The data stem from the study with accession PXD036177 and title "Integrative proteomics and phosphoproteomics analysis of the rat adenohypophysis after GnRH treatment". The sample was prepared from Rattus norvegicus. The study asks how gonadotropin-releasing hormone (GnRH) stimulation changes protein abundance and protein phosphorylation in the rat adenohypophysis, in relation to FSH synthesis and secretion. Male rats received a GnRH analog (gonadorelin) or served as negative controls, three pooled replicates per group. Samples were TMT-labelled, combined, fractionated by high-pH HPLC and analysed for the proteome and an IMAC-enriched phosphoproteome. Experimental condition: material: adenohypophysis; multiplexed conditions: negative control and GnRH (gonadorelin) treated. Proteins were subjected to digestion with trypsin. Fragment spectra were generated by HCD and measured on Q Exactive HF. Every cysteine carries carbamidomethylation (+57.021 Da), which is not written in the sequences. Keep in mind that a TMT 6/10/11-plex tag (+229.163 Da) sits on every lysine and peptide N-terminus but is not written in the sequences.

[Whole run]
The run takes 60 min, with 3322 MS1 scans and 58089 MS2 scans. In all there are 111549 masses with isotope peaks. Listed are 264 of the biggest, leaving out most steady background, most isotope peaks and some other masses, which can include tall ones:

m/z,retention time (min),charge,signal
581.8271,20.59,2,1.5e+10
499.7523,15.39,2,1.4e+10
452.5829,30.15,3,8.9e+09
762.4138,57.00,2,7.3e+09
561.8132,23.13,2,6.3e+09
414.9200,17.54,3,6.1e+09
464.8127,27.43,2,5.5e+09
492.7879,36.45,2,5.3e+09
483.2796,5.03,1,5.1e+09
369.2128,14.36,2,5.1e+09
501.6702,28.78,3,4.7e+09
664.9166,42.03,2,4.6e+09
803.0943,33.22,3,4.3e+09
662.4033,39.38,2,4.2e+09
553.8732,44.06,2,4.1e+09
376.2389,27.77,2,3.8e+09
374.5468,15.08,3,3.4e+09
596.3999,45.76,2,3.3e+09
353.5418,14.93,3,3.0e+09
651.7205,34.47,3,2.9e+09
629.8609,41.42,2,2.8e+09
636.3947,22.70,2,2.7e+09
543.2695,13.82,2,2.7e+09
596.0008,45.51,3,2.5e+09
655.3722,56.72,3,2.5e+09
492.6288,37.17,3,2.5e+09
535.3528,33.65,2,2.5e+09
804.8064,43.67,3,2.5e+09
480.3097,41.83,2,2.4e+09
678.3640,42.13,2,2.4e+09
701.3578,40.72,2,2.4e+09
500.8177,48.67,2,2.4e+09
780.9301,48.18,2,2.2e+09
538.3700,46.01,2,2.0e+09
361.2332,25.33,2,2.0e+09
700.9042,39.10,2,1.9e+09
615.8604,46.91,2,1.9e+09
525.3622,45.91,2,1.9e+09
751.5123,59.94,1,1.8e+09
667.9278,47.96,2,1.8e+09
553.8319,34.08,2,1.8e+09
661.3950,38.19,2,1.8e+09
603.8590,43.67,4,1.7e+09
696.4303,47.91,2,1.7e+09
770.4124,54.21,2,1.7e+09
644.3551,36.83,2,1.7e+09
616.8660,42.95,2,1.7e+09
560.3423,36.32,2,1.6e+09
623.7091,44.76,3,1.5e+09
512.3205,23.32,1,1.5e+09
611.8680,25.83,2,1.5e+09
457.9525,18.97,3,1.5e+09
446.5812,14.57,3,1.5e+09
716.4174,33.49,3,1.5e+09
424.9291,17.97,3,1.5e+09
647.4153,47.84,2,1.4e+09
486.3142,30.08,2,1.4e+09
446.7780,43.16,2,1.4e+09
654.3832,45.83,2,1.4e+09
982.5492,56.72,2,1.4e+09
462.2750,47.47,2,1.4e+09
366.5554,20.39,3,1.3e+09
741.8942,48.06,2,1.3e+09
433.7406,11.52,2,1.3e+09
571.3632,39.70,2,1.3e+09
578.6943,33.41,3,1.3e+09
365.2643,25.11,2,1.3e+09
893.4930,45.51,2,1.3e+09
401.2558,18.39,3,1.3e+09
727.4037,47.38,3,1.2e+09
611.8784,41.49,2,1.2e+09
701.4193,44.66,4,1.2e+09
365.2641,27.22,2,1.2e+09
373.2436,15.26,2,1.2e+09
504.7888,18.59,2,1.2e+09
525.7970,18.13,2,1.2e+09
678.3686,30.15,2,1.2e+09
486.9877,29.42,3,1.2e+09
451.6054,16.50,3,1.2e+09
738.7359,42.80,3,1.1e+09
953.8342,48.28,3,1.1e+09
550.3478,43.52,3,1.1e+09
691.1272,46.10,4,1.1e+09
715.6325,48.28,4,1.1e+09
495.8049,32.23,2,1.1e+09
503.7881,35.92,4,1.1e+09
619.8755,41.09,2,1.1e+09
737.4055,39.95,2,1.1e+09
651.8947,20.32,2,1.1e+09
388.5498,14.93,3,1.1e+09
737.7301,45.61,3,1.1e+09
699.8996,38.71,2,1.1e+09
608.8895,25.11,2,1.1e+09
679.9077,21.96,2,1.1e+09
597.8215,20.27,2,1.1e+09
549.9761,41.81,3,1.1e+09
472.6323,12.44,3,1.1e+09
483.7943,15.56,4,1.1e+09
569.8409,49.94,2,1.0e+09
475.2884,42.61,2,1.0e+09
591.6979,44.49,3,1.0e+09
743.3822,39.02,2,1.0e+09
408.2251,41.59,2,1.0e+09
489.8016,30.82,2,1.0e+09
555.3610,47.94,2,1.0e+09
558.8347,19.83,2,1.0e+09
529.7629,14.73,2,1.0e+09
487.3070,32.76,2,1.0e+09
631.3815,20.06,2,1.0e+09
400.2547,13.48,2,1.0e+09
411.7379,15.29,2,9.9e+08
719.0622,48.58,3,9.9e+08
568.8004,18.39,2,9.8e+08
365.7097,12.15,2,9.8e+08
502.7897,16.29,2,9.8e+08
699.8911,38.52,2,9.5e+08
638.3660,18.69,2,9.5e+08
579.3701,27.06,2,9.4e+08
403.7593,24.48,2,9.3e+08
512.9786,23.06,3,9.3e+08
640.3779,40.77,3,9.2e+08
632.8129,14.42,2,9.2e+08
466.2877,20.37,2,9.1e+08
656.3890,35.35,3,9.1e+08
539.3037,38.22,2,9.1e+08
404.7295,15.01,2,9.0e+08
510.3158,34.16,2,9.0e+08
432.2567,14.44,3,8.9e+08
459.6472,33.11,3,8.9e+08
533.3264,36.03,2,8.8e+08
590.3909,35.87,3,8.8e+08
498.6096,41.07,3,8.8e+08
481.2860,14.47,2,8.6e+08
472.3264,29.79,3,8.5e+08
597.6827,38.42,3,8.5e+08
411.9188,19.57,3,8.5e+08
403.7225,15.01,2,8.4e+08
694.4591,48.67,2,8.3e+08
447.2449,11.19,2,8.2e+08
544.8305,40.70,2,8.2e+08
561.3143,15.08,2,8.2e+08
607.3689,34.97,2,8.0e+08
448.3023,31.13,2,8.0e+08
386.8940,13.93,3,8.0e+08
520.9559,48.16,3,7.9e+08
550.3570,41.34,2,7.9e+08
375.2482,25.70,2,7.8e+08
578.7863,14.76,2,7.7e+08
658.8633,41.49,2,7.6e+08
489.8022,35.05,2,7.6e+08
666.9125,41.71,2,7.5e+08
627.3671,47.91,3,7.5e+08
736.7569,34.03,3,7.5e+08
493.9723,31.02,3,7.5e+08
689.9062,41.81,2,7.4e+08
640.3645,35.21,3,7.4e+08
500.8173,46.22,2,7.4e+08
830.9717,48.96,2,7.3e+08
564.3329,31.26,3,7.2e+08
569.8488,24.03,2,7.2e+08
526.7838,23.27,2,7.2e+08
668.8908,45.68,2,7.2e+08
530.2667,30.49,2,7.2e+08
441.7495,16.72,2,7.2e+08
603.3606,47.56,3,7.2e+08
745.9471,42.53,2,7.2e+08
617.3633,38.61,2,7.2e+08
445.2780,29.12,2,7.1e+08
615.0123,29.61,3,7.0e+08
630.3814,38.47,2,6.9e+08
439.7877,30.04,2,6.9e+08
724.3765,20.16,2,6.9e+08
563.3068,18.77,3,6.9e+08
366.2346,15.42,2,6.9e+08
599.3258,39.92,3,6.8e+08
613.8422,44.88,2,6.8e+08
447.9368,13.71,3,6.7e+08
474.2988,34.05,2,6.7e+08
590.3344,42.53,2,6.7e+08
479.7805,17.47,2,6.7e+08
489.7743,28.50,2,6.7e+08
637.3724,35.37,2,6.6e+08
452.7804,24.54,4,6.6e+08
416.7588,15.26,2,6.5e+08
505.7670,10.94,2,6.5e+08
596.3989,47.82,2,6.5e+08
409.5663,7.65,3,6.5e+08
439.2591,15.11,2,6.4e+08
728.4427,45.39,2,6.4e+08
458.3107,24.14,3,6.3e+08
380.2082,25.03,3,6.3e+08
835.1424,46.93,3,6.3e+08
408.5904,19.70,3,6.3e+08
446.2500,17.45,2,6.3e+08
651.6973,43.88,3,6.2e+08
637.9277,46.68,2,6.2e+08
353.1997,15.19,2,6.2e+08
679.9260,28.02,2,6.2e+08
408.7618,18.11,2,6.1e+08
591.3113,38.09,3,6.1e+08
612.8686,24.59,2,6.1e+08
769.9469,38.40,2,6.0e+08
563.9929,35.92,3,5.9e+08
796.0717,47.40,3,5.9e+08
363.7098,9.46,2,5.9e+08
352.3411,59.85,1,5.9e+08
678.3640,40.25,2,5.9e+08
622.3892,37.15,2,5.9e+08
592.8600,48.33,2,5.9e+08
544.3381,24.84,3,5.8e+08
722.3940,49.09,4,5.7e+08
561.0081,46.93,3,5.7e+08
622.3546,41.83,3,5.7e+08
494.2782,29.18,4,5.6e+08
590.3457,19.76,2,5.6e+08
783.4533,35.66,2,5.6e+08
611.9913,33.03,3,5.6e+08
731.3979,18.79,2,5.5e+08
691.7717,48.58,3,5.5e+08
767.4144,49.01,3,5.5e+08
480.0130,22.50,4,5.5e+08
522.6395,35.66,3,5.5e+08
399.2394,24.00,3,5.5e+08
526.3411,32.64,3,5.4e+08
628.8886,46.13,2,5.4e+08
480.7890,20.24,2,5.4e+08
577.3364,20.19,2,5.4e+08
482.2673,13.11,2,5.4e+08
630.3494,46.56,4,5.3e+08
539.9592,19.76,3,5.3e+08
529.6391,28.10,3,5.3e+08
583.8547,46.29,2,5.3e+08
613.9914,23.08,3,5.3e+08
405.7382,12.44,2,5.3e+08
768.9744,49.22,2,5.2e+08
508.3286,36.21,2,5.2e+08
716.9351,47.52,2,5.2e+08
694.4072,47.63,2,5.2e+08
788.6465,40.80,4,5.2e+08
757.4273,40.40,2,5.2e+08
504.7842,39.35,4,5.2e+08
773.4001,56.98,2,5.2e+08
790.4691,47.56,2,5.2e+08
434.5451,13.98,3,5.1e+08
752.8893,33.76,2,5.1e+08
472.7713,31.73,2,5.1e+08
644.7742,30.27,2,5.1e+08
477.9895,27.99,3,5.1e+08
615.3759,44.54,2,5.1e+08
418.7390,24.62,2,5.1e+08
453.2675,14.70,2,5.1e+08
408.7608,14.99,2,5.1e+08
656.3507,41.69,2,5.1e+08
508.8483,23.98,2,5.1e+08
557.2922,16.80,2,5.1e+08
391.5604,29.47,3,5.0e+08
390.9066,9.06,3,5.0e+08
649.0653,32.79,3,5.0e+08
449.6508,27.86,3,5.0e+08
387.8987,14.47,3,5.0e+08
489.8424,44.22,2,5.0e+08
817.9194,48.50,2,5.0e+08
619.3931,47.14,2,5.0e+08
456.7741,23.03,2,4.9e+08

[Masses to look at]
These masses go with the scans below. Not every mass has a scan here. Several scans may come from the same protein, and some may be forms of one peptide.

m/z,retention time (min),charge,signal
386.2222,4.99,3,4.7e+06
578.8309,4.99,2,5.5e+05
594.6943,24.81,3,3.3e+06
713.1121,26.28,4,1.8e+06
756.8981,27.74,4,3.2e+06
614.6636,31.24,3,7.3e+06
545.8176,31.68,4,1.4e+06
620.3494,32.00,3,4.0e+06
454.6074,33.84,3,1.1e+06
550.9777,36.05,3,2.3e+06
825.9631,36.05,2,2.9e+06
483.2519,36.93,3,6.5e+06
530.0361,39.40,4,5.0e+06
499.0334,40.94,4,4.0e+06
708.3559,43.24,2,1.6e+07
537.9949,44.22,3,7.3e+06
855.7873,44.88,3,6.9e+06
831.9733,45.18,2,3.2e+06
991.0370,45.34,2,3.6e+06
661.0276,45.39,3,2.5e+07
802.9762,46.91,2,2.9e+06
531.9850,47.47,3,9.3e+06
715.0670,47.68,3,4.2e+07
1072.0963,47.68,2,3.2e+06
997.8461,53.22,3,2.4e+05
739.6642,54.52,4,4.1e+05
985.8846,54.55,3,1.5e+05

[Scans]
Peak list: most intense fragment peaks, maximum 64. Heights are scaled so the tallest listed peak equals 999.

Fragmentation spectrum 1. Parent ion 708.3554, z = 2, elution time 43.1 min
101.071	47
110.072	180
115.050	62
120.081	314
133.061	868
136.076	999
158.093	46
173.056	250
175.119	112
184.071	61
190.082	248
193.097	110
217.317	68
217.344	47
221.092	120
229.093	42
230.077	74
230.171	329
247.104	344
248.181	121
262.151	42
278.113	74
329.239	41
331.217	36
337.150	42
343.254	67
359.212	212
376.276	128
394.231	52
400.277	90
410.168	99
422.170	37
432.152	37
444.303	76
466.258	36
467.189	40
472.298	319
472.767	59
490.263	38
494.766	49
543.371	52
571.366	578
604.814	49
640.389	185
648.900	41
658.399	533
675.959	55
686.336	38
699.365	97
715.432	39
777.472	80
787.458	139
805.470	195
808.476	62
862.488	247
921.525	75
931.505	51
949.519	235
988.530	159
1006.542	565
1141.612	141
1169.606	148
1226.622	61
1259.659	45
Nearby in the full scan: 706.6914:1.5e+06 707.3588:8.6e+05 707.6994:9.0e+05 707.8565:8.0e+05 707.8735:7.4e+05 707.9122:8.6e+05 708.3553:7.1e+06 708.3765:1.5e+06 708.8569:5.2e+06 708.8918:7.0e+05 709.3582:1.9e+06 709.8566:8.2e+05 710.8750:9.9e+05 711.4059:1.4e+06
Annotated peaks:
133.061: y1 +N
190.082: y2 +G
247.104: y3 +G
410.168: y4 +Y
467.189: y5 +G
359.212: b1 +E
472.298: b2 +I
571.366: b3 +V
658.399: b4 +S
805.470: b5 +F
862.488: b6 +G
949.519: b7 +S
1006.542: b8 +G
1169.606: b9 +Y
1226.622: b10 +G
115.050: y1-H2O
173.056: y2-NH3
229.093: y3-H2O
230.077: y3-NH3
640.389: b4-H2O
787.458: b5-H2O
931.505: b7-H2O
988.530: b8-H2O
331.217: a1
444.303: a2
543.371: a3
777.472: a5
921.525: a7
1141.612: a9
193.097: int. GY-CO
221.092: int. GY
278.113: int. GYG
120.081: immonium F
136.076: immonium Y
230.171: whole tag
ID: EIVSFGSGYGGN (0.99)
Protein: Phosphoenolpyruvate carboxykinase [GTP], mitochondrial (Pck2, F1LQJ7)

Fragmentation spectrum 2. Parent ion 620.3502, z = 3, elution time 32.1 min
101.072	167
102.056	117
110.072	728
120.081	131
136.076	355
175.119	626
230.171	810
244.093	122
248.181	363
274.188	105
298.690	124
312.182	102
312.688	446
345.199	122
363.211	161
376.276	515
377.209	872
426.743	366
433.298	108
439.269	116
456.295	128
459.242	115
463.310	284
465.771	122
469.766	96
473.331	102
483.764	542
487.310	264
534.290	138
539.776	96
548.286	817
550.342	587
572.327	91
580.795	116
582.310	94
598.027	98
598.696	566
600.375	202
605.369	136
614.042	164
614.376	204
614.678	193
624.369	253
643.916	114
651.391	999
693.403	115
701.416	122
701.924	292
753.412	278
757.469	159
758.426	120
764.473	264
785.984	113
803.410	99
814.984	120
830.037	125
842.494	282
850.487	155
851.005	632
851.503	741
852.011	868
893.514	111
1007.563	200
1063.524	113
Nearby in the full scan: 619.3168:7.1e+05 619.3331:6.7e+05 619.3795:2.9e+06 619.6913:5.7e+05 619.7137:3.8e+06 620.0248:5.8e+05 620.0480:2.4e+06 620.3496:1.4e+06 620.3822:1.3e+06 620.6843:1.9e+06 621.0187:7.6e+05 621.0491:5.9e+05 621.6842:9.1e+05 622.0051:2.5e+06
Annotated peaks:
376.276: y1 +K
463.310: y2 +S
550.342: y3 +S
651.391: y4 +T
764.473: y5 +L
893.514: y6 +E
1007.563: y7 +N
487.310: b3 +SLG
624.369: b4 +H
312.688: b4^2+
753.412: b5 +E
377.209: b5^2+
426.743: b6^2+ +V
483.764: b7^2+ +N
548.286: b8^2+ +E
539.776: b8-NH3^2+
614.678: prec-NH3^3+
244.093: int. NE
102.056: immonium E
110.072: immonium H
230.171: whole tag
ID: SLGHEVNELTSSK (0.99)
Protein: Coiled coil domain containing 88A (Ccdc88a, A0ABK0LW68)

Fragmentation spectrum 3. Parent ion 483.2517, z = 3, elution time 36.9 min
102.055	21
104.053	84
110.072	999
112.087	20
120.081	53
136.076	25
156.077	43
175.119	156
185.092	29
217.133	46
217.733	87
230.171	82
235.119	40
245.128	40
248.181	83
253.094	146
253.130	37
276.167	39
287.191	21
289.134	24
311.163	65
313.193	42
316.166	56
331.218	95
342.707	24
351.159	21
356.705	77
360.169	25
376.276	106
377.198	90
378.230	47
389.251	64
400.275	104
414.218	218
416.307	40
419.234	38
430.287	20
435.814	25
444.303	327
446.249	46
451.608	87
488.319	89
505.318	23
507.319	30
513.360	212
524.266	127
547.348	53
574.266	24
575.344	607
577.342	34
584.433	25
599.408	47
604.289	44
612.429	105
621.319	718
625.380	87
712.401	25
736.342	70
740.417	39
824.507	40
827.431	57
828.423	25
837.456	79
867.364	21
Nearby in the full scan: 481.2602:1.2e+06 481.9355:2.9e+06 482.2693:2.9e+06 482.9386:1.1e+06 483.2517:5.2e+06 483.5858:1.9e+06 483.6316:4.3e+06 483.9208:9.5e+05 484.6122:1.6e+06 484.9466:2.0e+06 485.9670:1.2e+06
Annotated peaks:
175.119: y1 +R
377.198: y3 +AM
524.266: y4 +F
621.319: y5 +P
311.163: y5^2+
736.342: y6 +D
331.218: b1 +T
444.303: b2 +I
575.344: b3 +M
712.401: b4 +H
356.705: b4^2+
827.431: b5 +D
414.218: b5^2+
289.134: y2-NH3
360.169: y3-NH3
604.289: y5-NH3
416.307: a2
547.348: a3
217.133: int. PF-CO
245.128: int. PF
253.094: int. HD
316.166: int. PFA
104.053: immonium M
110.072: immonium H
112.087: immonium R-NH3
120.081: immonium F
230.171: whole tag
ID: TIMHDPFAMR (0.99)
Protein: Phosphoenolpyruvate carboxykinase [GTP], mitochondrial (Pck2, F1LQJ7)

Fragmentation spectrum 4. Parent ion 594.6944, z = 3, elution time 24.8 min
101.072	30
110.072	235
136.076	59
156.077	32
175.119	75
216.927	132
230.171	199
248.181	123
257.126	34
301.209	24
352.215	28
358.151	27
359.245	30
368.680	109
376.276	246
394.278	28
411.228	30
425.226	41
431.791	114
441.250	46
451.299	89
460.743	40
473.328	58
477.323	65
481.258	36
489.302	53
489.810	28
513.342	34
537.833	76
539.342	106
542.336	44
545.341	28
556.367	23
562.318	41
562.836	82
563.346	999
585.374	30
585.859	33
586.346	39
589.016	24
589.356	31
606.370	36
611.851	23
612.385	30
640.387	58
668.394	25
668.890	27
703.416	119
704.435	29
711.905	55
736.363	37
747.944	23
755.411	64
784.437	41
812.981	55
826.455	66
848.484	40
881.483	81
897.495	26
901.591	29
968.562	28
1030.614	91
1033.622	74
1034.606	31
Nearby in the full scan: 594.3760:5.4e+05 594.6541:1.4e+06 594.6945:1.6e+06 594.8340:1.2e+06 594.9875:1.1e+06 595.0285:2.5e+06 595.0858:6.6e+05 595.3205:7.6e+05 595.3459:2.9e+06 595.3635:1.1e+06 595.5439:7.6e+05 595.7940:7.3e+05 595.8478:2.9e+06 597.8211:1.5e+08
Annotated peaks:
175.119: y1 +R
359.245: y3 +AI
784.437: y7
881.483: y8 +P
441.250: y8^2+
394.278: b3^2+ +KLS
901.591: b4 +N
451.299: b4^2+
612.385: b7^2+ +PPQ
747.944: b10^2+ +AEA
539.342: b6-H2O^2+
703.416: b9-H2O^2+
589.016: prec-NH3^3+
101.072: immonium Q
230.171: whole tag
589.356: prec-NH3^3+ 13C
ID: KLSNPPQAEAIR (0.99)
Protein: N-lysine methyltransferase SMYD2 (Smyd2, Q7M6Z3)

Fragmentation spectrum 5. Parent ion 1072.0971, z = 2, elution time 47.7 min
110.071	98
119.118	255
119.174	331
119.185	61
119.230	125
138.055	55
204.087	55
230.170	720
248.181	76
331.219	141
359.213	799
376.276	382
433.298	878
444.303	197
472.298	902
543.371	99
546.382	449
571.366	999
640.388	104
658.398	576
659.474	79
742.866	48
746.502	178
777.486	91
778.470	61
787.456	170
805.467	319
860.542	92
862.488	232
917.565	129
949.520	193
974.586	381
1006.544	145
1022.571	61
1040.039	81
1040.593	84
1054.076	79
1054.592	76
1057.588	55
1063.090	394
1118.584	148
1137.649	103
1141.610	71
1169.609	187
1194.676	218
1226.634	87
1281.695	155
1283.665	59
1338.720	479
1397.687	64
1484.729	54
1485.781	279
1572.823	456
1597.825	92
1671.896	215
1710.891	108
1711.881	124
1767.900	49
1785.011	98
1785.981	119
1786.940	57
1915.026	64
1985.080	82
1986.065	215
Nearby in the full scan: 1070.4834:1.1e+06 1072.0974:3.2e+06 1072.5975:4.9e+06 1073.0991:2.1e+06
Against scan 1, this peptide measures about 727.48 Da heavier. Recurring here: that scan's b3, b4, b5, b6, b7, b8, b9 and b10. Moved by the same mass: that scan's y1 to 860.542 (y6 here), y2 to 917.565 (y7 here), y3 to 974.586 (y8 here), y4 to 1137.649 (y9 here), y5 to 1194.676 (y10 here).
Annotated peaks:
376.276: y1 +K
433.298: y2 +G
546.382: y3 +L
659.474: y4 +L
746.502: y5 +S
860.542: y6 +N
917.565: y7 +G
974.586: y8 +G
1137.649: y9 +Y
1194.676: y10 +G
1281.695: y11 +S
1338.720: y12 +G
1485.781: y13 +F
1572.823: y14 +S
1671.896: y15 +V
359.213: b1 +E
472.298: b2 +I
571.366: b3 +V
658.398: b4 +S
805.467: b5 +F
862.488: b6 +G
949.520: b7 +S
1006.544: b8 +G
1169.609: b9 +Y
1226.634: b10 +G
1397.687: b12 +GN
1484.729: b13 +S
1597.825: b14 +L
1710.891: b15 +L
1767.900: b16 +G
640.388: b4-H2O
787.456: b5-H2O
331.219: a1
444.303: a2
543.371: a3
1141.610: a9
1063.090: prec-H2O^2+
230.170: whole tag
1711.881: b15 13C
ID: EIVSFGSGYGGNSLLGK (0.99)
Protein: Phosphoenolpyruvate carboxykinase [GTP], mitochondrial (Pck2, F1LQJ7)

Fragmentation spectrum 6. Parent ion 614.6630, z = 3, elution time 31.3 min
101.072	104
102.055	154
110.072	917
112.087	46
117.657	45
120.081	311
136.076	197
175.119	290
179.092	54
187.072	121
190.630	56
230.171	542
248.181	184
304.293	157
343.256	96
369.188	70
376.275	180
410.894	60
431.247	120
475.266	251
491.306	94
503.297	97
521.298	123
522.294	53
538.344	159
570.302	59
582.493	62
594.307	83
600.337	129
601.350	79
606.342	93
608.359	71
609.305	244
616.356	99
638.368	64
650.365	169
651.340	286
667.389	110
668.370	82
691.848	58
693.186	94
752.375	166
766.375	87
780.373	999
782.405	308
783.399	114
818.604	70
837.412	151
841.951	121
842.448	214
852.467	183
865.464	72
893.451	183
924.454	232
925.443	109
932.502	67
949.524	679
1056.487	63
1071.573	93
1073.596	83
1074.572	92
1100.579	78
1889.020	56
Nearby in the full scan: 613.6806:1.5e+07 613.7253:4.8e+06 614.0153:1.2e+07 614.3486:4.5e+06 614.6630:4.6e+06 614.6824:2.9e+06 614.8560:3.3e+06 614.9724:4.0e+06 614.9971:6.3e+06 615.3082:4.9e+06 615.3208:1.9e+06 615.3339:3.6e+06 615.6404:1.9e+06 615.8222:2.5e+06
Annotated peaks:
175.119: y1 +R
538.344: y4 +HLL
667.389: y5 +E
852.467: y7 +GQ
949.524: y8 +P
475.266: y8^2+
431.247: b2 +SN
594.307: b3 +Y
651.340: b4 +G
780.373: b5 +E
893.451: b6 +I
650.365: y5-NH3
932.502: y8-NH3
752.375: a5
865.464: a6
187.072: int. GE
101.072: immonium Q
102.055: immonium E
110.072: immonium H
112.087: immonium R-NH3
136.076: immonium Y
230.171: whole tag
ID: SNYGEIPGQEHLLR (0.99)
Protein: Cytospin-A (Specc1l, Q2KN99)

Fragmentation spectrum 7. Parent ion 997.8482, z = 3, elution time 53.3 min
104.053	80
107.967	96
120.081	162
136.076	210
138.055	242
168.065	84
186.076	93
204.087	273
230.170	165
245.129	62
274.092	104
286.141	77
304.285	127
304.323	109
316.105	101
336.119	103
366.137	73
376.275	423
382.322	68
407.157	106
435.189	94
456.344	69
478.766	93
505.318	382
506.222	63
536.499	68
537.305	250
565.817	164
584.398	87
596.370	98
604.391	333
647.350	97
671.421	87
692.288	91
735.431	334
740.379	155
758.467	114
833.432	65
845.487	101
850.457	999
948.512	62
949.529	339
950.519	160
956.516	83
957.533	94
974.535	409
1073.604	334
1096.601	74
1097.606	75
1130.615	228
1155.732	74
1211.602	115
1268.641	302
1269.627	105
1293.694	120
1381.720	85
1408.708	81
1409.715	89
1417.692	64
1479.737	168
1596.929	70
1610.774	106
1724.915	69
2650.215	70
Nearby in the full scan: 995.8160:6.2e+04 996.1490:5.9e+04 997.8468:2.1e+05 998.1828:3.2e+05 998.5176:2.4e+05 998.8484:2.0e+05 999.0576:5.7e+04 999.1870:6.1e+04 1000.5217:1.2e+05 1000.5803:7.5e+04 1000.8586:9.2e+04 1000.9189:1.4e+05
Annotated peaks:
376.275: y1 +K
505.318: y2 +E
604.391: y3 +V
735.431: y4 +M
850.457: y5 +N[Deamidated]
949.529: y6 +V
1096.601: y7 +F
1211.602: y8 +D
1268.641: y9 +G
1381.720: y10 +L
456.344: b2 +IL
584.398: b3 +Q
671.421: b4 +S
758.467: b5 +S
845.487: b6 +S
974.535: b7 +E
1073.604: b8 +V
1130.615: b9 +G
1293.694: b10 +Y
1408.708: b11 +D
1479.737: b12 +A
1610.774: b13 +M
833.432: y5-NH3
956.516: b7-H2O
286.141: int. EVG
336.119: int. GYD
407.157: int. GYDA
435.189: int. VGYD
104.053: immonium M
120.081: immonium F
136.076: immonium Y
230.170: whole tag
1097.606: y7 13C
1409.715: b11 13C
ID: ILQSSSEVGYDAMLGDFVN[Deamidated]MVEK (0.99)
Protein: 60 kDa heat shock protein, mitochondrial (Hspd1, P63039)

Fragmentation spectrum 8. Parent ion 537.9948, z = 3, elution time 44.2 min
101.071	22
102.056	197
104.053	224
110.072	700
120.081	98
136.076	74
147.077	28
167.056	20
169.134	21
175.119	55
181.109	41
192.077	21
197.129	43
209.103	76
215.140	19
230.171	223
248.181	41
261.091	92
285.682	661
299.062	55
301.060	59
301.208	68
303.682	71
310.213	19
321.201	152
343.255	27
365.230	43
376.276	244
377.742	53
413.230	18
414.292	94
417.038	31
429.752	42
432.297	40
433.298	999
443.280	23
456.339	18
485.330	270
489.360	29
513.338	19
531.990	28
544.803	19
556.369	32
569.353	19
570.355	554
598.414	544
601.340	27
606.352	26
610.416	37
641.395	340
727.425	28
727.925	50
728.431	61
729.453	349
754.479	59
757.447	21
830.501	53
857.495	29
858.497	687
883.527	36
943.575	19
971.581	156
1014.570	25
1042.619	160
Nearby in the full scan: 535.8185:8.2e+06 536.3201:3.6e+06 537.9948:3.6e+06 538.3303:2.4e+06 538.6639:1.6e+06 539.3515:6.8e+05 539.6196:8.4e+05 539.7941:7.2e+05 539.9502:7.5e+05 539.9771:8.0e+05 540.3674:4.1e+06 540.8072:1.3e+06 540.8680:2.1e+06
Annotated peaks:
376.276: y1 +K
433.298: y2 +G
570.355: y3 +H
285.682: y3^2+
641.395: y4 +A
321.201: y4^2+
754.479: y5 +I
377.742: y5^2+
883.527: y6 +E
1014.570: y7 +M
301.208: b1 +A
414.292: b2 +I
485.330: b3 +A
598.414: b4 +I
729.453: b5 +M
858.497: b6 +E
971.581: b7 +I
1042.619: b8 +A
830.501: a6
531.990: prec-H2O^3+
181.109: int. AH-CO
209.103: int. AH
261.091: int. ME
102.056: immonium E
104.053: immonium M
110.072: immonium H
230.171: whole tag
ID: AIAIMEIAHGK (0.99)
Protein: N-lysine methyltransferase SMYD2 (Smyd2, Q7M6Z3)

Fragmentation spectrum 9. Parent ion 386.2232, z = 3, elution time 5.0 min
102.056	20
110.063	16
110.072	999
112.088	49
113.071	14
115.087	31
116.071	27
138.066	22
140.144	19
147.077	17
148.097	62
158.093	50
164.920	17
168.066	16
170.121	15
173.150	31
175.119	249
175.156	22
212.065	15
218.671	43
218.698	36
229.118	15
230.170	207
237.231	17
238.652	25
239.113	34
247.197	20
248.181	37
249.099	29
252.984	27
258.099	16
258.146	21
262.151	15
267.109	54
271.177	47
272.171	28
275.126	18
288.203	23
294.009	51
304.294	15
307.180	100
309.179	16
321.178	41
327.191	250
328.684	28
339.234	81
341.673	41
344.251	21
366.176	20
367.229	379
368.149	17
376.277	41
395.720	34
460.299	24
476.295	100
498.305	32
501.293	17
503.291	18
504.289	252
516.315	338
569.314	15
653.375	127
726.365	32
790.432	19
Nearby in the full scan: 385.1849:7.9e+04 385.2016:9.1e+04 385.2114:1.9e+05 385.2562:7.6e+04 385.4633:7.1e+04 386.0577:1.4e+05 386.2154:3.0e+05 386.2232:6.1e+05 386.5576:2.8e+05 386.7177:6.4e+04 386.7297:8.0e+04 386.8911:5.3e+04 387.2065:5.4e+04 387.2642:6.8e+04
Annotated peaks:
175.119: y1 +R
288.203: y2 +L
516.315: y4 +EV
653.375: y5 +H
327.191: y5^2+
790.432: y6 +H
395.720: y6^2+
367.229: b1 +H
504.289: b2 +H
321.178: b3^2+ +H
158.093: y1-NH3
271.177: y2-NH3
498.305: y4-H2O
339.234: a1
476.295: a2
229.118: int. EV
239.113: int. HE-CO
249.099: int. HE-H2O
267.109: int. HE
275.126: int. HH
366.176: int. HEV
102.056: immonium E
110.072: immonium H
112.088: immonium R-NH3
230.170: whole tag
ID: HHHEVLR (0.99)
Protein: Nuclear receptor coactivator (Ncoa2, F1MA61)

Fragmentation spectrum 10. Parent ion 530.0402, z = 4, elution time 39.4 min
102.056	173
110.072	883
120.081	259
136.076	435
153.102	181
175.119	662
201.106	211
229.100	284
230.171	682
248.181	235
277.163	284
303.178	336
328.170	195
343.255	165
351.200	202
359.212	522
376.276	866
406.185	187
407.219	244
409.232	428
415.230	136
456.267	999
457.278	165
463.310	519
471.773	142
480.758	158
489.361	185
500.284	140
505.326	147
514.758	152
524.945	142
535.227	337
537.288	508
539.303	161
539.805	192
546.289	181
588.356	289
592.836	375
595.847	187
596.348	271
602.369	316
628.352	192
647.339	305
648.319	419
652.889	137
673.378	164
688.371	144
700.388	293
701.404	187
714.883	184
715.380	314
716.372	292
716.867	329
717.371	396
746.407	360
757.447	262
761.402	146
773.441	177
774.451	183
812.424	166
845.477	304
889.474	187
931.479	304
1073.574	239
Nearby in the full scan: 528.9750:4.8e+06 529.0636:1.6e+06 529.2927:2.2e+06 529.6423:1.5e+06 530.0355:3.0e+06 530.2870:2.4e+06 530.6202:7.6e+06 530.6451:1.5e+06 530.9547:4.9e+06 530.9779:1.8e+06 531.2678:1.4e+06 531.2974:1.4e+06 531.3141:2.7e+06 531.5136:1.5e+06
Annotated peaks:
175.119: y1 +R
409.232: y3 +PH
546.289: y4 +H
647.339: y5 +T
746.407: y6 +V
845.477: y7 +V
1073.574: y9 +PM
537.288: y9^2+
415.230: y11^3+ +GL
359.212: b1 +E
456.267: b2 +P
700.388: b4 +PF
931.479: b7 +SSG
328.170: int. PMV
102.056: immonium E
110.072: immonium H
120.081: immonium F
230.171: whole tag
ID: EPPFSSGLPMVVTHPHR (0.90)
Protein: Pappalysin 2 (Pappa2, A0A0G2JU68)

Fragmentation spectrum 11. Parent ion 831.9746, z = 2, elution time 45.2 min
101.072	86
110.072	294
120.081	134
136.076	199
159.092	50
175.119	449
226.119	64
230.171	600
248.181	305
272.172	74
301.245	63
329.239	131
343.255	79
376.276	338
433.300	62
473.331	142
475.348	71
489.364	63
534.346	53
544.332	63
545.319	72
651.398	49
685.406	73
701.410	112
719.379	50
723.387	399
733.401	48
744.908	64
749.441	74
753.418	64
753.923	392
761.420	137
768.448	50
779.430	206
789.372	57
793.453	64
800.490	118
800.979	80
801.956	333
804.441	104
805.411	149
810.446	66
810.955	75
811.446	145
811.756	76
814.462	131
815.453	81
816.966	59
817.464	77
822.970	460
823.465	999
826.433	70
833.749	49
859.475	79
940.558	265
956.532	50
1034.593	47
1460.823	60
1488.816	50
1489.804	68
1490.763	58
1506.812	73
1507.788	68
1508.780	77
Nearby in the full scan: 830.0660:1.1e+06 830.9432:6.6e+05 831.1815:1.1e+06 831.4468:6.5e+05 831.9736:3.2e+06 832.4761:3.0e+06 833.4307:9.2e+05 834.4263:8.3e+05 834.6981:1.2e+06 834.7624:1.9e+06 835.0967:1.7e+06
Annotated peaks: no ion series assigned
ID: unknown

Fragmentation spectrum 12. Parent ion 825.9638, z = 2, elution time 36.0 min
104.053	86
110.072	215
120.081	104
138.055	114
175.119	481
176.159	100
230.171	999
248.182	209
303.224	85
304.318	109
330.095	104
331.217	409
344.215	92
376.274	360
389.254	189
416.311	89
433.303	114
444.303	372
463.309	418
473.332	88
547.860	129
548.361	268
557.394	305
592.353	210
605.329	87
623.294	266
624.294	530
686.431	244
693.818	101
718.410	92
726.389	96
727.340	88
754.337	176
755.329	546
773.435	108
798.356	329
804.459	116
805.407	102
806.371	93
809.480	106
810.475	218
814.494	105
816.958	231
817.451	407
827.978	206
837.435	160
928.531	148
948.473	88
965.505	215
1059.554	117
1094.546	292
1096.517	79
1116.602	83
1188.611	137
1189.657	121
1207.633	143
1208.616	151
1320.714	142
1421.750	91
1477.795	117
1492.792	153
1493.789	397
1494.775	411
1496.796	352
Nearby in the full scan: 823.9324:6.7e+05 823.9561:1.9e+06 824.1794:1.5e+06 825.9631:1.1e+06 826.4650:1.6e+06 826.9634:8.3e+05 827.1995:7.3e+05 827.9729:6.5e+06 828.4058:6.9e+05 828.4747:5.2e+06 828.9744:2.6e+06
Annotated peaks:
376.274: y1 +K
463.309: y2 +S
592.353: y3 +E
837.435: y5 +NM
965.505: y6 +Q
1094.546: y7 +E
1207.633: y8 +L
1320.714: y9 +L
331.217: b1 +T
444.303: b2 +L
557.394: b3 +L
686.431: b4 +E
814.494: b5 +Q
928.531: b6 +N
1059.554: b7 +M
1188.611: b8 +E
948.473: y6-NH3
303.224: a1
416.311: a2
816.958: prec-H2O^2+
817.451: prec-NH3^2+
104.053: immonium M
230.171: whole tag
ID: TLLEQNMESK (0.99)
Protein: Coiled coil domain containing 88A (Ccdc88a, A0ABK0LW68)

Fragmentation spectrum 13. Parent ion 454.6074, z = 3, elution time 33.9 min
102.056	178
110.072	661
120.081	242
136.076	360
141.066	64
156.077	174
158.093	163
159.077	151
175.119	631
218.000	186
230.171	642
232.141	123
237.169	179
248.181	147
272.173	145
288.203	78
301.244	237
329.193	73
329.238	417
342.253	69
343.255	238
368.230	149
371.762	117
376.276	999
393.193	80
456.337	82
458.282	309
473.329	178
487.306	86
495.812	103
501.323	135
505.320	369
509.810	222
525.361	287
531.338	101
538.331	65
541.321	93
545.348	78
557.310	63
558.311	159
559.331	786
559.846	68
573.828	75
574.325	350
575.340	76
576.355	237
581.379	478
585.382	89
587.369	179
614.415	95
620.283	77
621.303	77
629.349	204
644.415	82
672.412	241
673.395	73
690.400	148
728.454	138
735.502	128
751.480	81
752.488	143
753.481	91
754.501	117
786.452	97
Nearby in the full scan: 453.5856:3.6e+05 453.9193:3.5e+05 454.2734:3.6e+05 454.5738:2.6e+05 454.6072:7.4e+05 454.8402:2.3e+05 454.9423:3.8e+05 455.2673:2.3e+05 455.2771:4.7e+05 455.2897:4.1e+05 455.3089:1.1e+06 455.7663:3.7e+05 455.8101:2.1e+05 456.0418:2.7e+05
Annotated peaks:
376.276: y1 +K
505.320: y2 +E
576.355: y3 +A
690.400: y4 +N
343.255: b1 +L
458.282: b2 +D
559.331: b3 +T
672.412: b4 +L
786.452: b5 +N
487.306: y2-H2O
541.321: b3-H2O
531.338: a3
644.415: a4
102.056: immonium E
230.171: whole tag
ID: LDTLNAEK (0.99)
Protein: Huntingtin-interacting protein 1-related protein (Hip1r, Q99PW9)

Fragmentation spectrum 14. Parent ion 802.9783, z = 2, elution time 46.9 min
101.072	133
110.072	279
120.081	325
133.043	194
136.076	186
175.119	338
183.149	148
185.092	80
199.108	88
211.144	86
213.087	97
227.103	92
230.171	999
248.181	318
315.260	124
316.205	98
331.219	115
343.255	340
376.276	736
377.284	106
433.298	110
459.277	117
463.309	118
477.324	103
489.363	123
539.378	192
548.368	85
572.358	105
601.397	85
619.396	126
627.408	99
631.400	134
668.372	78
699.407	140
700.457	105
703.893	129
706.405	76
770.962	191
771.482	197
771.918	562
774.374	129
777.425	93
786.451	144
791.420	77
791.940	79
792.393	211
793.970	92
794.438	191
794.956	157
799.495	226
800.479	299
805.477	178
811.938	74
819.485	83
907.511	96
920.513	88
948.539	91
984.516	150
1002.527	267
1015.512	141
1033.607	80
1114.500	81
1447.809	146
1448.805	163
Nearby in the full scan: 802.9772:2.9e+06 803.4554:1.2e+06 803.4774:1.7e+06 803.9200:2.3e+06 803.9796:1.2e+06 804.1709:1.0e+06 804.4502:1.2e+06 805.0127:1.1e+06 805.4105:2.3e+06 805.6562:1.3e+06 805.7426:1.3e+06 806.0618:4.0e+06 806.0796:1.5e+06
Annotated peaks:
376.276: y1 +K
477.324: y2 +T
548.368: y3 +A
619.396: y4 +A
805.477: y5 +W
920.513: y6 +D
1033.607: y7 +L
331.219: b1 +T
459.277: b2 +Q
572.358: b3 +I
800.479: b5 +LD
601.397: y4-H2O
793.970: prec-H2O^2+
101.072: immonium Q
230.171: whole tag
ID: TQILDWAATK (0.99)
Protein: Endoglin (Eng, A0ABK0LGP3)

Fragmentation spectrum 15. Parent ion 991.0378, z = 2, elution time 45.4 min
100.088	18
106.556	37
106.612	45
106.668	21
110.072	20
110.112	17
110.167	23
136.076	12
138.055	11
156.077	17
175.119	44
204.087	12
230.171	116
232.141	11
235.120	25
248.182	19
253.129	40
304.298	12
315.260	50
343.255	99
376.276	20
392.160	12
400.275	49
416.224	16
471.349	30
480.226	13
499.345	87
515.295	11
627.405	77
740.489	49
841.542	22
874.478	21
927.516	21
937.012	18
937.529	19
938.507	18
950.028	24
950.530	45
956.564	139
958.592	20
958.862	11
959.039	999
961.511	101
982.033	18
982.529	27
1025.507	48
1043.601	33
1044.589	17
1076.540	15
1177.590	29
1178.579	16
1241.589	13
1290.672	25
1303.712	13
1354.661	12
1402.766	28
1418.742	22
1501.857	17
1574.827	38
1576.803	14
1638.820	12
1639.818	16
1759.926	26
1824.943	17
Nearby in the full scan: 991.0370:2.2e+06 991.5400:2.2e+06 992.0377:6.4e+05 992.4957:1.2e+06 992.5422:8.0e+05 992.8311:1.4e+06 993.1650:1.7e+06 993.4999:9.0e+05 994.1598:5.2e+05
Annotated peaks:
175.119: y1 +R
480.226: y4 +ASM[Oxidation]
1025.507: y9
1241.589: y11 +TD
1354.661: y12 +L
1638.820: y15 +GVQ
343.255: b1 +I
400.275: b2 +G
499.345: b3 +V
627.405: b4 +Q
740.489: b5 +L
841.542: b6 +T
956.564: b7 +D
1043.601: b8 +S
1303.712: b10 +PY
1402.766: b11 +V
1501.857: b12 +V
392.160: y3-NH3
416.224: y4-CH4SO
515.295: y5-CH4SO
874.478: y8-CH4SO
961.511: y9-CH4SO
1076.540: y10-CH4SO
1177.590: y11-CH4SO
1290.672: y12-CH4SO
1574.827: y15-CH4SO
315.260: a1
471.349: a3
959.039: prec-CH4SO^2+
982.033: prec-H2O^2+
982.529: prec-NH3^2+
136.076: immonium Y
230.171: whole tag
1639.818: y15 13C
ID: IGVQLTDSPYVVASM[Oxidation]R (0.99)
Protein: Phosphoenolpyruvate carboxykinase [GTP], mitochondrial (Pck2, F1LQJ7)

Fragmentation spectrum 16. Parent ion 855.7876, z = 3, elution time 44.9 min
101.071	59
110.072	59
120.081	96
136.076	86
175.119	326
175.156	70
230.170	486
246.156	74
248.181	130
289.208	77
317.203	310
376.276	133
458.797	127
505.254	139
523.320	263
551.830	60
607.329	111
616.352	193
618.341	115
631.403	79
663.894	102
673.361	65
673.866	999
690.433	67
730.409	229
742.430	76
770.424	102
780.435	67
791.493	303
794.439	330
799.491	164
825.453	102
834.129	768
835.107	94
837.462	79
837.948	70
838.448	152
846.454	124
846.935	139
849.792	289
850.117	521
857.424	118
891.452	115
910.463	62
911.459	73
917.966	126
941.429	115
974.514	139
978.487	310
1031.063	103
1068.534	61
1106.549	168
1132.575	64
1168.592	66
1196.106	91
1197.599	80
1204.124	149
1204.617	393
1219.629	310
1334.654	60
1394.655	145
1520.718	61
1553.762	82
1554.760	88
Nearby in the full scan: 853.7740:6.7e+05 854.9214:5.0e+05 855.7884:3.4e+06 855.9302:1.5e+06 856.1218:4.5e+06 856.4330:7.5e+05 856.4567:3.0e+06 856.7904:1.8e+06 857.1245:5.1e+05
Annotated peaks:
175.119: y1 +R
246.156: y2 +A
505.254: y4 +CV
618.341: y5 +I
891.452: y7 +CL
978.487: y8 +S
1106.549: y9 +Q
1219.629: y10 +L
1334.654: y11 +D
1520.718: y13 +GE
1068.534: y16^2+ +KEE
317.203: b1 +S
458.797: b4^2+ +IKE
523.320: b5^2+ +E
551.830: b6^2+ +G
616.352: b7^2+ +E
673.866: b8^2+ +D
730.409: b9^2+ +L
794.439: b10^2+ +Q
837.948: b11^2+ +S
917.966: b12^2+ +C
974.514: b13^2+ +L
1031.063: b14^2+ +I
1196.106: b17^2+ +CVA
289.208: a1
849.792: prec-H2O^3+
850.117: prec-NH3^3+
101.071: immonium Q
230.170: whole tag
ID: SIKEEGEDLQSCLICVAR (0.99)
Protein: Nuclear receptor coactivator (Ncoa2, F1MA61)

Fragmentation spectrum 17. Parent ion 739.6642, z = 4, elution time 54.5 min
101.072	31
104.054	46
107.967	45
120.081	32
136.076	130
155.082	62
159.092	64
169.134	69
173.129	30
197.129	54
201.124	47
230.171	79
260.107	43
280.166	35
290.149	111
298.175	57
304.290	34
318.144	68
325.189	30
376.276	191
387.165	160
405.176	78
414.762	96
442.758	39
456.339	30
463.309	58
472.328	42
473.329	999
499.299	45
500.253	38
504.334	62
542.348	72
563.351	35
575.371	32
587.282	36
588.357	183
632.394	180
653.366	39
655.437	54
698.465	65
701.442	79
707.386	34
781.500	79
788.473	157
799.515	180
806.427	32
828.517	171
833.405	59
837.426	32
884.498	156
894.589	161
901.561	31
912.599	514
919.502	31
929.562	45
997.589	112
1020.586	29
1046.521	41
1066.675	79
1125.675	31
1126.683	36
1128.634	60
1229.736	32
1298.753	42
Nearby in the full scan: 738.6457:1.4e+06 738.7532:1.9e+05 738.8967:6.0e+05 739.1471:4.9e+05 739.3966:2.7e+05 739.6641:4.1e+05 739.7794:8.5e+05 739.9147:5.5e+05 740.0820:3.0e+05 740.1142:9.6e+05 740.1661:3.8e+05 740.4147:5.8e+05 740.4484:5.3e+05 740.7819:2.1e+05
Annotated peaks:
376.276: y1 +K
504.334: y2 +Q
575.371: y3 +A
632.394: y4 +G
828.517: y6 +PV
414.762: y6^2+
929.562: y7 +T
1125.675: y9 +PV
563.351: y9^2+
542.348: b3 +QAI
655.437: b4 +I
884.498: b6 +ND
997.589: b7 +L
1128.634: b8 +M
280.166: int. PVT-H2O
298.175: int. PVT
325.189: int. PVGA
101.072: immonium Q
104.054: immonium M
230.171: whole tag
1126.683: y9 13C
ID: QAIINDLMQLTADSSPVTPVGAQK (0.99)
Protein: Nuclear receptor coactivator (Ncoa2, F1MA61)
Likely interfering peptide: LLLETLPGYSLSLDPK (3+, m/z 739.78): b2 456.339, y2 473.329, y3 588.357, b4 698.465, y4 701.442, y5 788.473, b5 799.515, y6 901.561, b6 912.599, b8 1066.675, b9 1229.736

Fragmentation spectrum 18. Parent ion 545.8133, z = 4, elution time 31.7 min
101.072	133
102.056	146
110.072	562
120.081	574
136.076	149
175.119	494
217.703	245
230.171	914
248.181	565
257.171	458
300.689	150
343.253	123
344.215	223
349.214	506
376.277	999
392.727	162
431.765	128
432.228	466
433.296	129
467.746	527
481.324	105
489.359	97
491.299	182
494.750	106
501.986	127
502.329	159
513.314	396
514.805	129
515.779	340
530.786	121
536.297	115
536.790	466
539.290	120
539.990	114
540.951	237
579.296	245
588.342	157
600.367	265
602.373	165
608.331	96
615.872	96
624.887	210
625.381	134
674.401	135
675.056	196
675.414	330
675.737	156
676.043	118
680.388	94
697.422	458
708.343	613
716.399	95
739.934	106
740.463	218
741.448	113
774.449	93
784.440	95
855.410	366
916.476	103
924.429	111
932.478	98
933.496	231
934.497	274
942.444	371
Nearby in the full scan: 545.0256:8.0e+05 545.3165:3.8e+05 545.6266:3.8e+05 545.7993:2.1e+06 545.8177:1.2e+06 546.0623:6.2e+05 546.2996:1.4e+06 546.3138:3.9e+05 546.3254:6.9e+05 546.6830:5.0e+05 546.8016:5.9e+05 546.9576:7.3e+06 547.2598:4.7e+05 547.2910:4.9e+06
Annotated peaks:
376.277: y1 +K
481.324: y4^2+ +EVK
624.887: y7^2+ +GTE
344.215: b1 +N
588.342: b3 +PF
932.478: b6 +SEQ
615.872: y7-H2O^2+
680.388: y8-NH3^2+
101.072: immonium Q
102.056: immonium E
120.081: immonium F
230.171: whole tag
ID: NPFSEQGTEEVKK (0.90)
Protein: Coiled coil domain containing 88A (Ccdc88a, A0ABK0LW68)

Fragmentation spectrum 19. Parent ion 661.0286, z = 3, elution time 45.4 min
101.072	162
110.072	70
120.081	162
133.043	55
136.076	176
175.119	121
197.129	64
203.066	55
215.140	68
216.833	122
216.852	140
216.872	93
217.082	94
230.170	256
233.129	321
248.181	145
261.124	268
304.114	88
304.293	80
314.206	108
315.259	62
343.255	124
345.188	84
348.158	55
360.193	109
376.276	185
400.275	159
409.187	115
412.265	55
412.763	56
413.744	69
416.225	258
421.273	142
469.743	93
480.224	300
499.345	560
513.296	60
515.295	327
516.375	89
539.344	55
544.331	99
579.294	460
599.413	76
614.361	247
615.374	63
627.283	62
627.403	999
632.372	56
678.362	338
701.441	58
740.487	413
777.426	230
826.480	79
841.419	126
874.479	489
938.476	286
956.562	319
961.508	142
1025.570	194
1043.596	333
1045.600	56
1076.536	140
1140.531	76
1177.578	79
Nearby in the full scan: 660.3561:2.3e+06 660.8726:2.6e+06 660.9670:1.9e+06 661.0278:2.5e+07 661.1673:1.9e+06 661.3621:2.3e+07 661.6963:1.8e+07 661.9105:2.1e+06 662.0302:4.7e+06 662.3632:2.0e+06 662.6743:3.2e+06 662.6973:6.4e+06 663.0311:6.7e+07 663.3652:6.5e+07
The same neutral mass as scan 15, at another charge and at about the same time. The peaks in common include scan 15's b2, b3, b4, b5, b7, b8, y1 and y4.
Annotated peaks:
175.119: y1 +R
409.187: y3 +SM[Oxidation]
480.224: y4 +A
579.294: y5 +V
678.362: y6 +V
841.419: y7 +Y
938.476: y8 +P
469.743: y8^2+
1140.531: y10 +DS
343.255: b1 +I
400.275: b2 +G
499.345: b3 +V
627.403: b4 +Q
740.487: b5 +L
956.562: b7 +TD
1043.596: b8 +S
345.188: y3-CH4SO
416.225: y4-CH4SO
515.295: y5-CH4SO
614.361: y6-CH4SO
777.426: y7-CH4SO
874.479: y8-CH4SO
961.508: y9-CH4SO
1076.536: y10-CH4SO
1177.578: y11-CH4SO
315.259: a1
599.413: a4
197.129: int. LT-H2O
203.066: int. DS
215.140: int. LT
217.082: int. TD
233.129: int. PY-CO
261.124: int. PY
304.114: int. TDS
348.158: int. SPY
360.193: int. PYV
101.072: immonium Q
136.076: immonium Y
230.170: whole tag
ID: IGVQLTDSPYVVASM[Oxidation]R (0.99)
Protein: Phosphoenolpyruvate carboxykinase [GTP], mitochondrial (Pck2, F1LQJ7)

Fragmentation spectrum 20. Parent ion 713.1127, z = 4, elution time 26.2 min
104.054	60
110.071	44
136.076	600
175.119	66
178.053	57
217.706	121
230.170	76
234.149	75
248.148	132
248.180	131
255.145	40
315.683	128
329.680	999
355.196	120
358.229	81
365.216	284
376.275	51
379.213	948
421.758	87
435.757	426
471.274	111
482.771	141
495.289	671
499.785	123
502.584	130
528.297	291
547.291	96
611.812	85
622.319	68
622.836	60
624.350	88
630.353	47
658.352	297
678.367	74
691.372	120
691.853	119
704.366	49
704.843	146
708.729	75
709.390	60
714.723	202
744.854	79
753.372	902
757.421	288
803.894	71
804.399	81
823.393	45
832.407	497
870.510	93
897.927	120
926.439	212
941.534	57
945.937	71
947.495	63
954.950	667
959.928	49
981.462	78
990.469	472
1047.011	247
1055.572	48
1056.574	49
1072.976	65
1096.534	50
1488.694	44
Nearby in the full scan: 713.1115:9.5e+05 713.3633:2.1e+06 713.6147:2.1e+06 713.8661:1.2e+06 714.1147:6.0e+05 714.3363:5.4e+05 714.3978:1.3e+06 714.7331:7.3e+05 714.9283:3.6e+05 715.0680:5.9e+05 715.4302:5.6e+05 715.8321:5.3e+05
Annotated peaks:
175.119: y1 +R
624.350: y6
482.771: y9^2+ +PSR
547.291: y10^2+ +E
611.812: y11^2+ +E
704.843: y13^2+ +GE
753.372: y14^2+ +P
502.584: y14^3+
803.894: y15^2+ +T
832.407: y16^2+ +G
897.927: y17^2+ +M
926.439: y18^2+ +G
954.950: y19^2+ +G
990.469: y20^2+ +A
1047.011: y21^2+ +L
1096.534: y22^2+ +V
358.229: b1 +Q
495.289: b2 +H
248.148: b2^2+
658.352: b3 +Y
329.680: b3^2+
757.421: b4 +V
379.213: b4^2+
870.510: b5 +L
435.757: b5^2+
941.534: b6 +A
471.274: b6^2+
499.785: b7^2+ +G
528.297: b8^2+ +G
255.145: y2-NH3
744.854: y14-NH3^2+
823.393: y16-H2O^2+
945.937: y19-H2O^2+
981.462: y20-H2O^2+
630.353: a3
104.054: immonium M
110.071: immonium H
136.076: immonium Y
230.170: whole tag
804.399: y15^2+ 13C
ID: QHYVLAGGMGTPGEEEPSRPSPAPR (0.99)
Protein: Huntingtin-interacting protein 1-related protein (Hip1r, Q99PW9)

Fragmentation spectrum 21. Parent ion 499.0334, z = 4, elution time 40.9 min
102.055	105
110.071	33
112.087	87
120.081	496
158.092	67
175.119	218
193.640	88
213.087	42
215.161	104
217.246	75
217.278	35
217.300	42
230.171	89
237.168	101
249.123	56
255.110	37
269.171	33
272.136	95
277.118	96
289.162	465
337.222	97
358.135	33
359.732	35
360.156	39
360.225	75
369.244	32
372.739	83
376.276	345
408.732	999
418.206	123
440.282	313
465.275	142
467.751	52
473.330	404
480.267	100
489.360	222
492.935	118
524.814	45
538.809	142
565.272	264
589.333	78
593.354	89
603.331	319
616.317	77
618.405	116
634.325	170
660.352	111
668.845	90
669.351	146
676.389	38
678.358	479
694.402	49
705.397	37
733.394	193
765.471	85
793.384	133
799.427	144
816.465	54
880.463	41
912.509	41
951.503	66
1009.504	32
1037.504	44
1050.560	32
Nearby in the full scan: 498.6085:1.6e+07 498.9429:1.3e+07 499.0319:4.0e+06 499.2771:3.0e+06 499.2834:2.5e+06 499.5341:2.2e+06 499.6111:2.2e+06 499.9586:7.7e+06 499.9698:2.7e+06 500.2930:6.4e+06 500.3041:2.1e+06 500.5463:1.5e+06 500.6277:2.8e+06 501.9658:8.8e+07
Annotated peaks:
376.276: y1 +K
473.330: y2 +P
237.168: y2^2+
480.267: b2 +SY
593.354: b3 +L
694.402: b4 +T
951.503: b6 +EQ
1050.560: b7 +V
676.389: b4-H2O
102.055: immonium E
230.171: whole tag
ID: SYLTEQVNQDLPK (0.90)
Protein: Phosphoenolpyruvate carboxykinase [GTP], mitochondrial (Pck2, F1LQJ7)
Likely interfering peptide: RAPFDLFENR (3+, m/z 498.61): y1 175.119, y2 289.162, y3 418.206, y4 565.272, y5 678.358, y6 793.384, y8 1037.504

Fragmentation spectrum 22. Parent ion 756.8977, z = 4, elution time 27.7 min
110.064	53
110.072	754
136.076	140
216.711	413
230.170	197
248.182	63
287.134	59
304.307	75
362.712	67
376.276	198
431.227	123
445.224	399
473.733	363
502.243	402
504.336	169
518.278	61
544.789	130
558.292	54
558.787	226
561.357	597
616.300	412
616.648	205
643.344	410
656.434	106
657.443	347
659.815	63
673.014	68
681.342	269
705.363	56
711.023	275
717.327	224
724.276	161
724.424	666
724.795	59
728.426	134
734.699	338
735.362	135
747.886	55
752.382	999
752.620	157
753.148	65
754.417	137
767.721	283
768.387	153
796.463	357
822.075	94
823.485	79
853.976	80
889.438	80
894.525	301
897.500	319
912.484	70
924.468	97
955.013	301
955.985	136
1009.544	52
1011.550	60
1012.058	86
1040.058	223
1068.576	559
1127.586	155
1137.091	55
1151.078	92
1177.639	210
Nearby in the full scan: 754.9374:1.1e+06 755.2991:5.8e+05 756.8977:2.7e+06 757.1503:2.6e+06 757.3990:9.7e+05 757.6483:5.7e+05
Annotated peaks:
376.276: y1 +K
504.336: y2 +Q
561.357: y3 +G
724.424: y4 +Y
362.712: y4^2+
823.485: y5 +V
894.525: y6 +A
1009.544: y7 +D
1177.639: y9 +PA
796.463: y11^2+ +GK
853.976: y12^2+ +N[Deamidated]
897.500: y13^2+ +S
955.013: y14^2+ +D
1011.550: y15^2+ +L
1040.058: y16^2+ +G
1068.576: y17^2+ +G
1137.091: y18^2+ +H
518.278: b3 +NSS
681.342: b4 +Y
752.382: b5 +A
889.438: b6 +H
445.224: b6^2+
473.733: b7^2+ +G
502.243: b8^2+ +G
558.787: b9^2+ +L
616.300: b10^2+ +D
659.815: b11^2+ +S
717.327: b12^2+ +N[Deamidated]
924.468: b14^2+ +GK
616.648: b14^3+
711.023: b17^3+ +PAD
734.699: b18^3+ +A
1151.078: b19^2+ +V
767.721: b19^3+
822.075: b20^3+ +Y
735.362: b5-NH3
110.072: immonium H
136.076: immonium Y
230.170: whole tag
1012.058: y15^2+ 13C
ID: NSSYAHGGLDSN[Deamidated]GKPADAVYGQK (0.99)
Protein: Ras GTPase-activating protein-binding protein 1 (G3bp1, D3ZYS7)

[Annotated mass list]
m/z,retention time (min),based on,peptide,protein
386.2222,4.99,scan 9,HHHEVLR,Ncoa2
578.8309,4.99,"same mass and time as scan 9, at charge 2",HHHEVLR,Ncoa2
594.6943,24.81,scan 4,KLSNPPQAEAIR,Smyd2
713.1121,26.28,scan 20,QHYVLAGGMGTPGEEEPSRPSPAPR,Hip1r
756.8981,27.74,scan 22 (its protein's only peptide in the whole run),NSSYAHGGLDSN[Deamidated]GKPADAVYGQK,G3bp1 (rests on one peptide)
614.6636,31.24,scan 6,SNYGEIPGQEHLLR,Specc1l
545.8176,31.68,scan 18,NPFSEQGTEEVKK,Ccdc88a
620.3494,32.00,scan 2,SLGHEVNELTSSK,Ccdc88a
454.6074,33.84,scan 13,LDTLNAEK,Hip1r
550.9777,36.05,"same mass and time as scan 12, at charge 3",TLLEQNMESK,Ccdc88a
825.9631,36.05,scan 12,TLLEQNMESK,Ccdc88a
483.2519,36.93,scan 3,TIMHDPFAMR,Pck2
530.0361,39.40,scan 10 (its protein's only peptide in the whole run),EPPFSSGLPMVVTHPHR,Pappa2 (rests on one peptide)
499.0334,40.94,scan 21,SYLTEQVNQDLPK,Pck2
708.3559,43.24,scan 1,EIVSFGSGYGGN,Pck2
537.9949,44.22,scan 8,AIAIMEIAHGK,Smyd2
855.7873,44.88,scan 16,SIKEEGEDLQSCLICVAR,Ncoa2
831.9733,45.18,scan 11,unknown,-
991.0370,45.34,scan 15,IGVQLTDSPYVVASM[Oxidation]R,Pck2
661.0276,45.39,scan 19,IGVQLTDSPYVVASM[Oxidation]R,Pck2
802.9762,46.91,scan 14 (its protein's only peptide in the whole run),TQILDWAATK,Eng (rests on one peptide)
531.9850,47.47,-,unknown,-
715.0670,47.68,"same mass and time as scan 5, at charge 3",EIVSFGSGYGGNSLLGK,Pck2
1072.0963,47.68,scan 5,EIVSFGSGYGGNSLLGK,Pck2
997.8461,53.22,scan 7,ILQSSSEVGYDAMLGDFVN[Deamidated]MVEK,Hspd1
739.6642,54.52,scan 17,QAIINDLMQLTADSSPVTPVGAQK,Ncoa2
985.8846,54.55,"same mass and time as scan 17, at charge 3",QAIINDLMQLTADSSPVTPVGAQK,Ncoa2

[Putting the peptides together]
- Scans 1, 3, 5, 15, 19 and 21: 5 peptides of Phosphoenolpyruvate carboxykinase [GTP], mitochondrial (Pck2, F1LQJ7). These scans cover residues 201-216, 272-288, 519-528 and 639-651 of its 667 residues.
- Scans 2, 12 and 18: 3 peptides of Coiled coil domain containing 88A (Ccdc88a, A0ABK0LW68). These scans cover residues 111-123, 449-461 and 1340-1349 of its 2016 residues.
- Scans 4 and 8: 2 peptides of N-lysine methyltransferase SMYD2 (Smyd2, Q7M6Z3). These scans cover residues 281-292 and 408-418 of its 433 residues.
- Scans 9, 16 and 17: 3 peptides of Nuclear receptor coactivator (Ncoa2, F1MA61). These scans cover residues 237-254, 322-328 and 837-860 of its 1465 residues.
- Scans 13 and 20: 2 peptides of Huntingtin-interacting protein 1-related protein (Hip1r, Q99PW9). These scans cover residues 561-568 and 1018-1042 of its 1079 residues.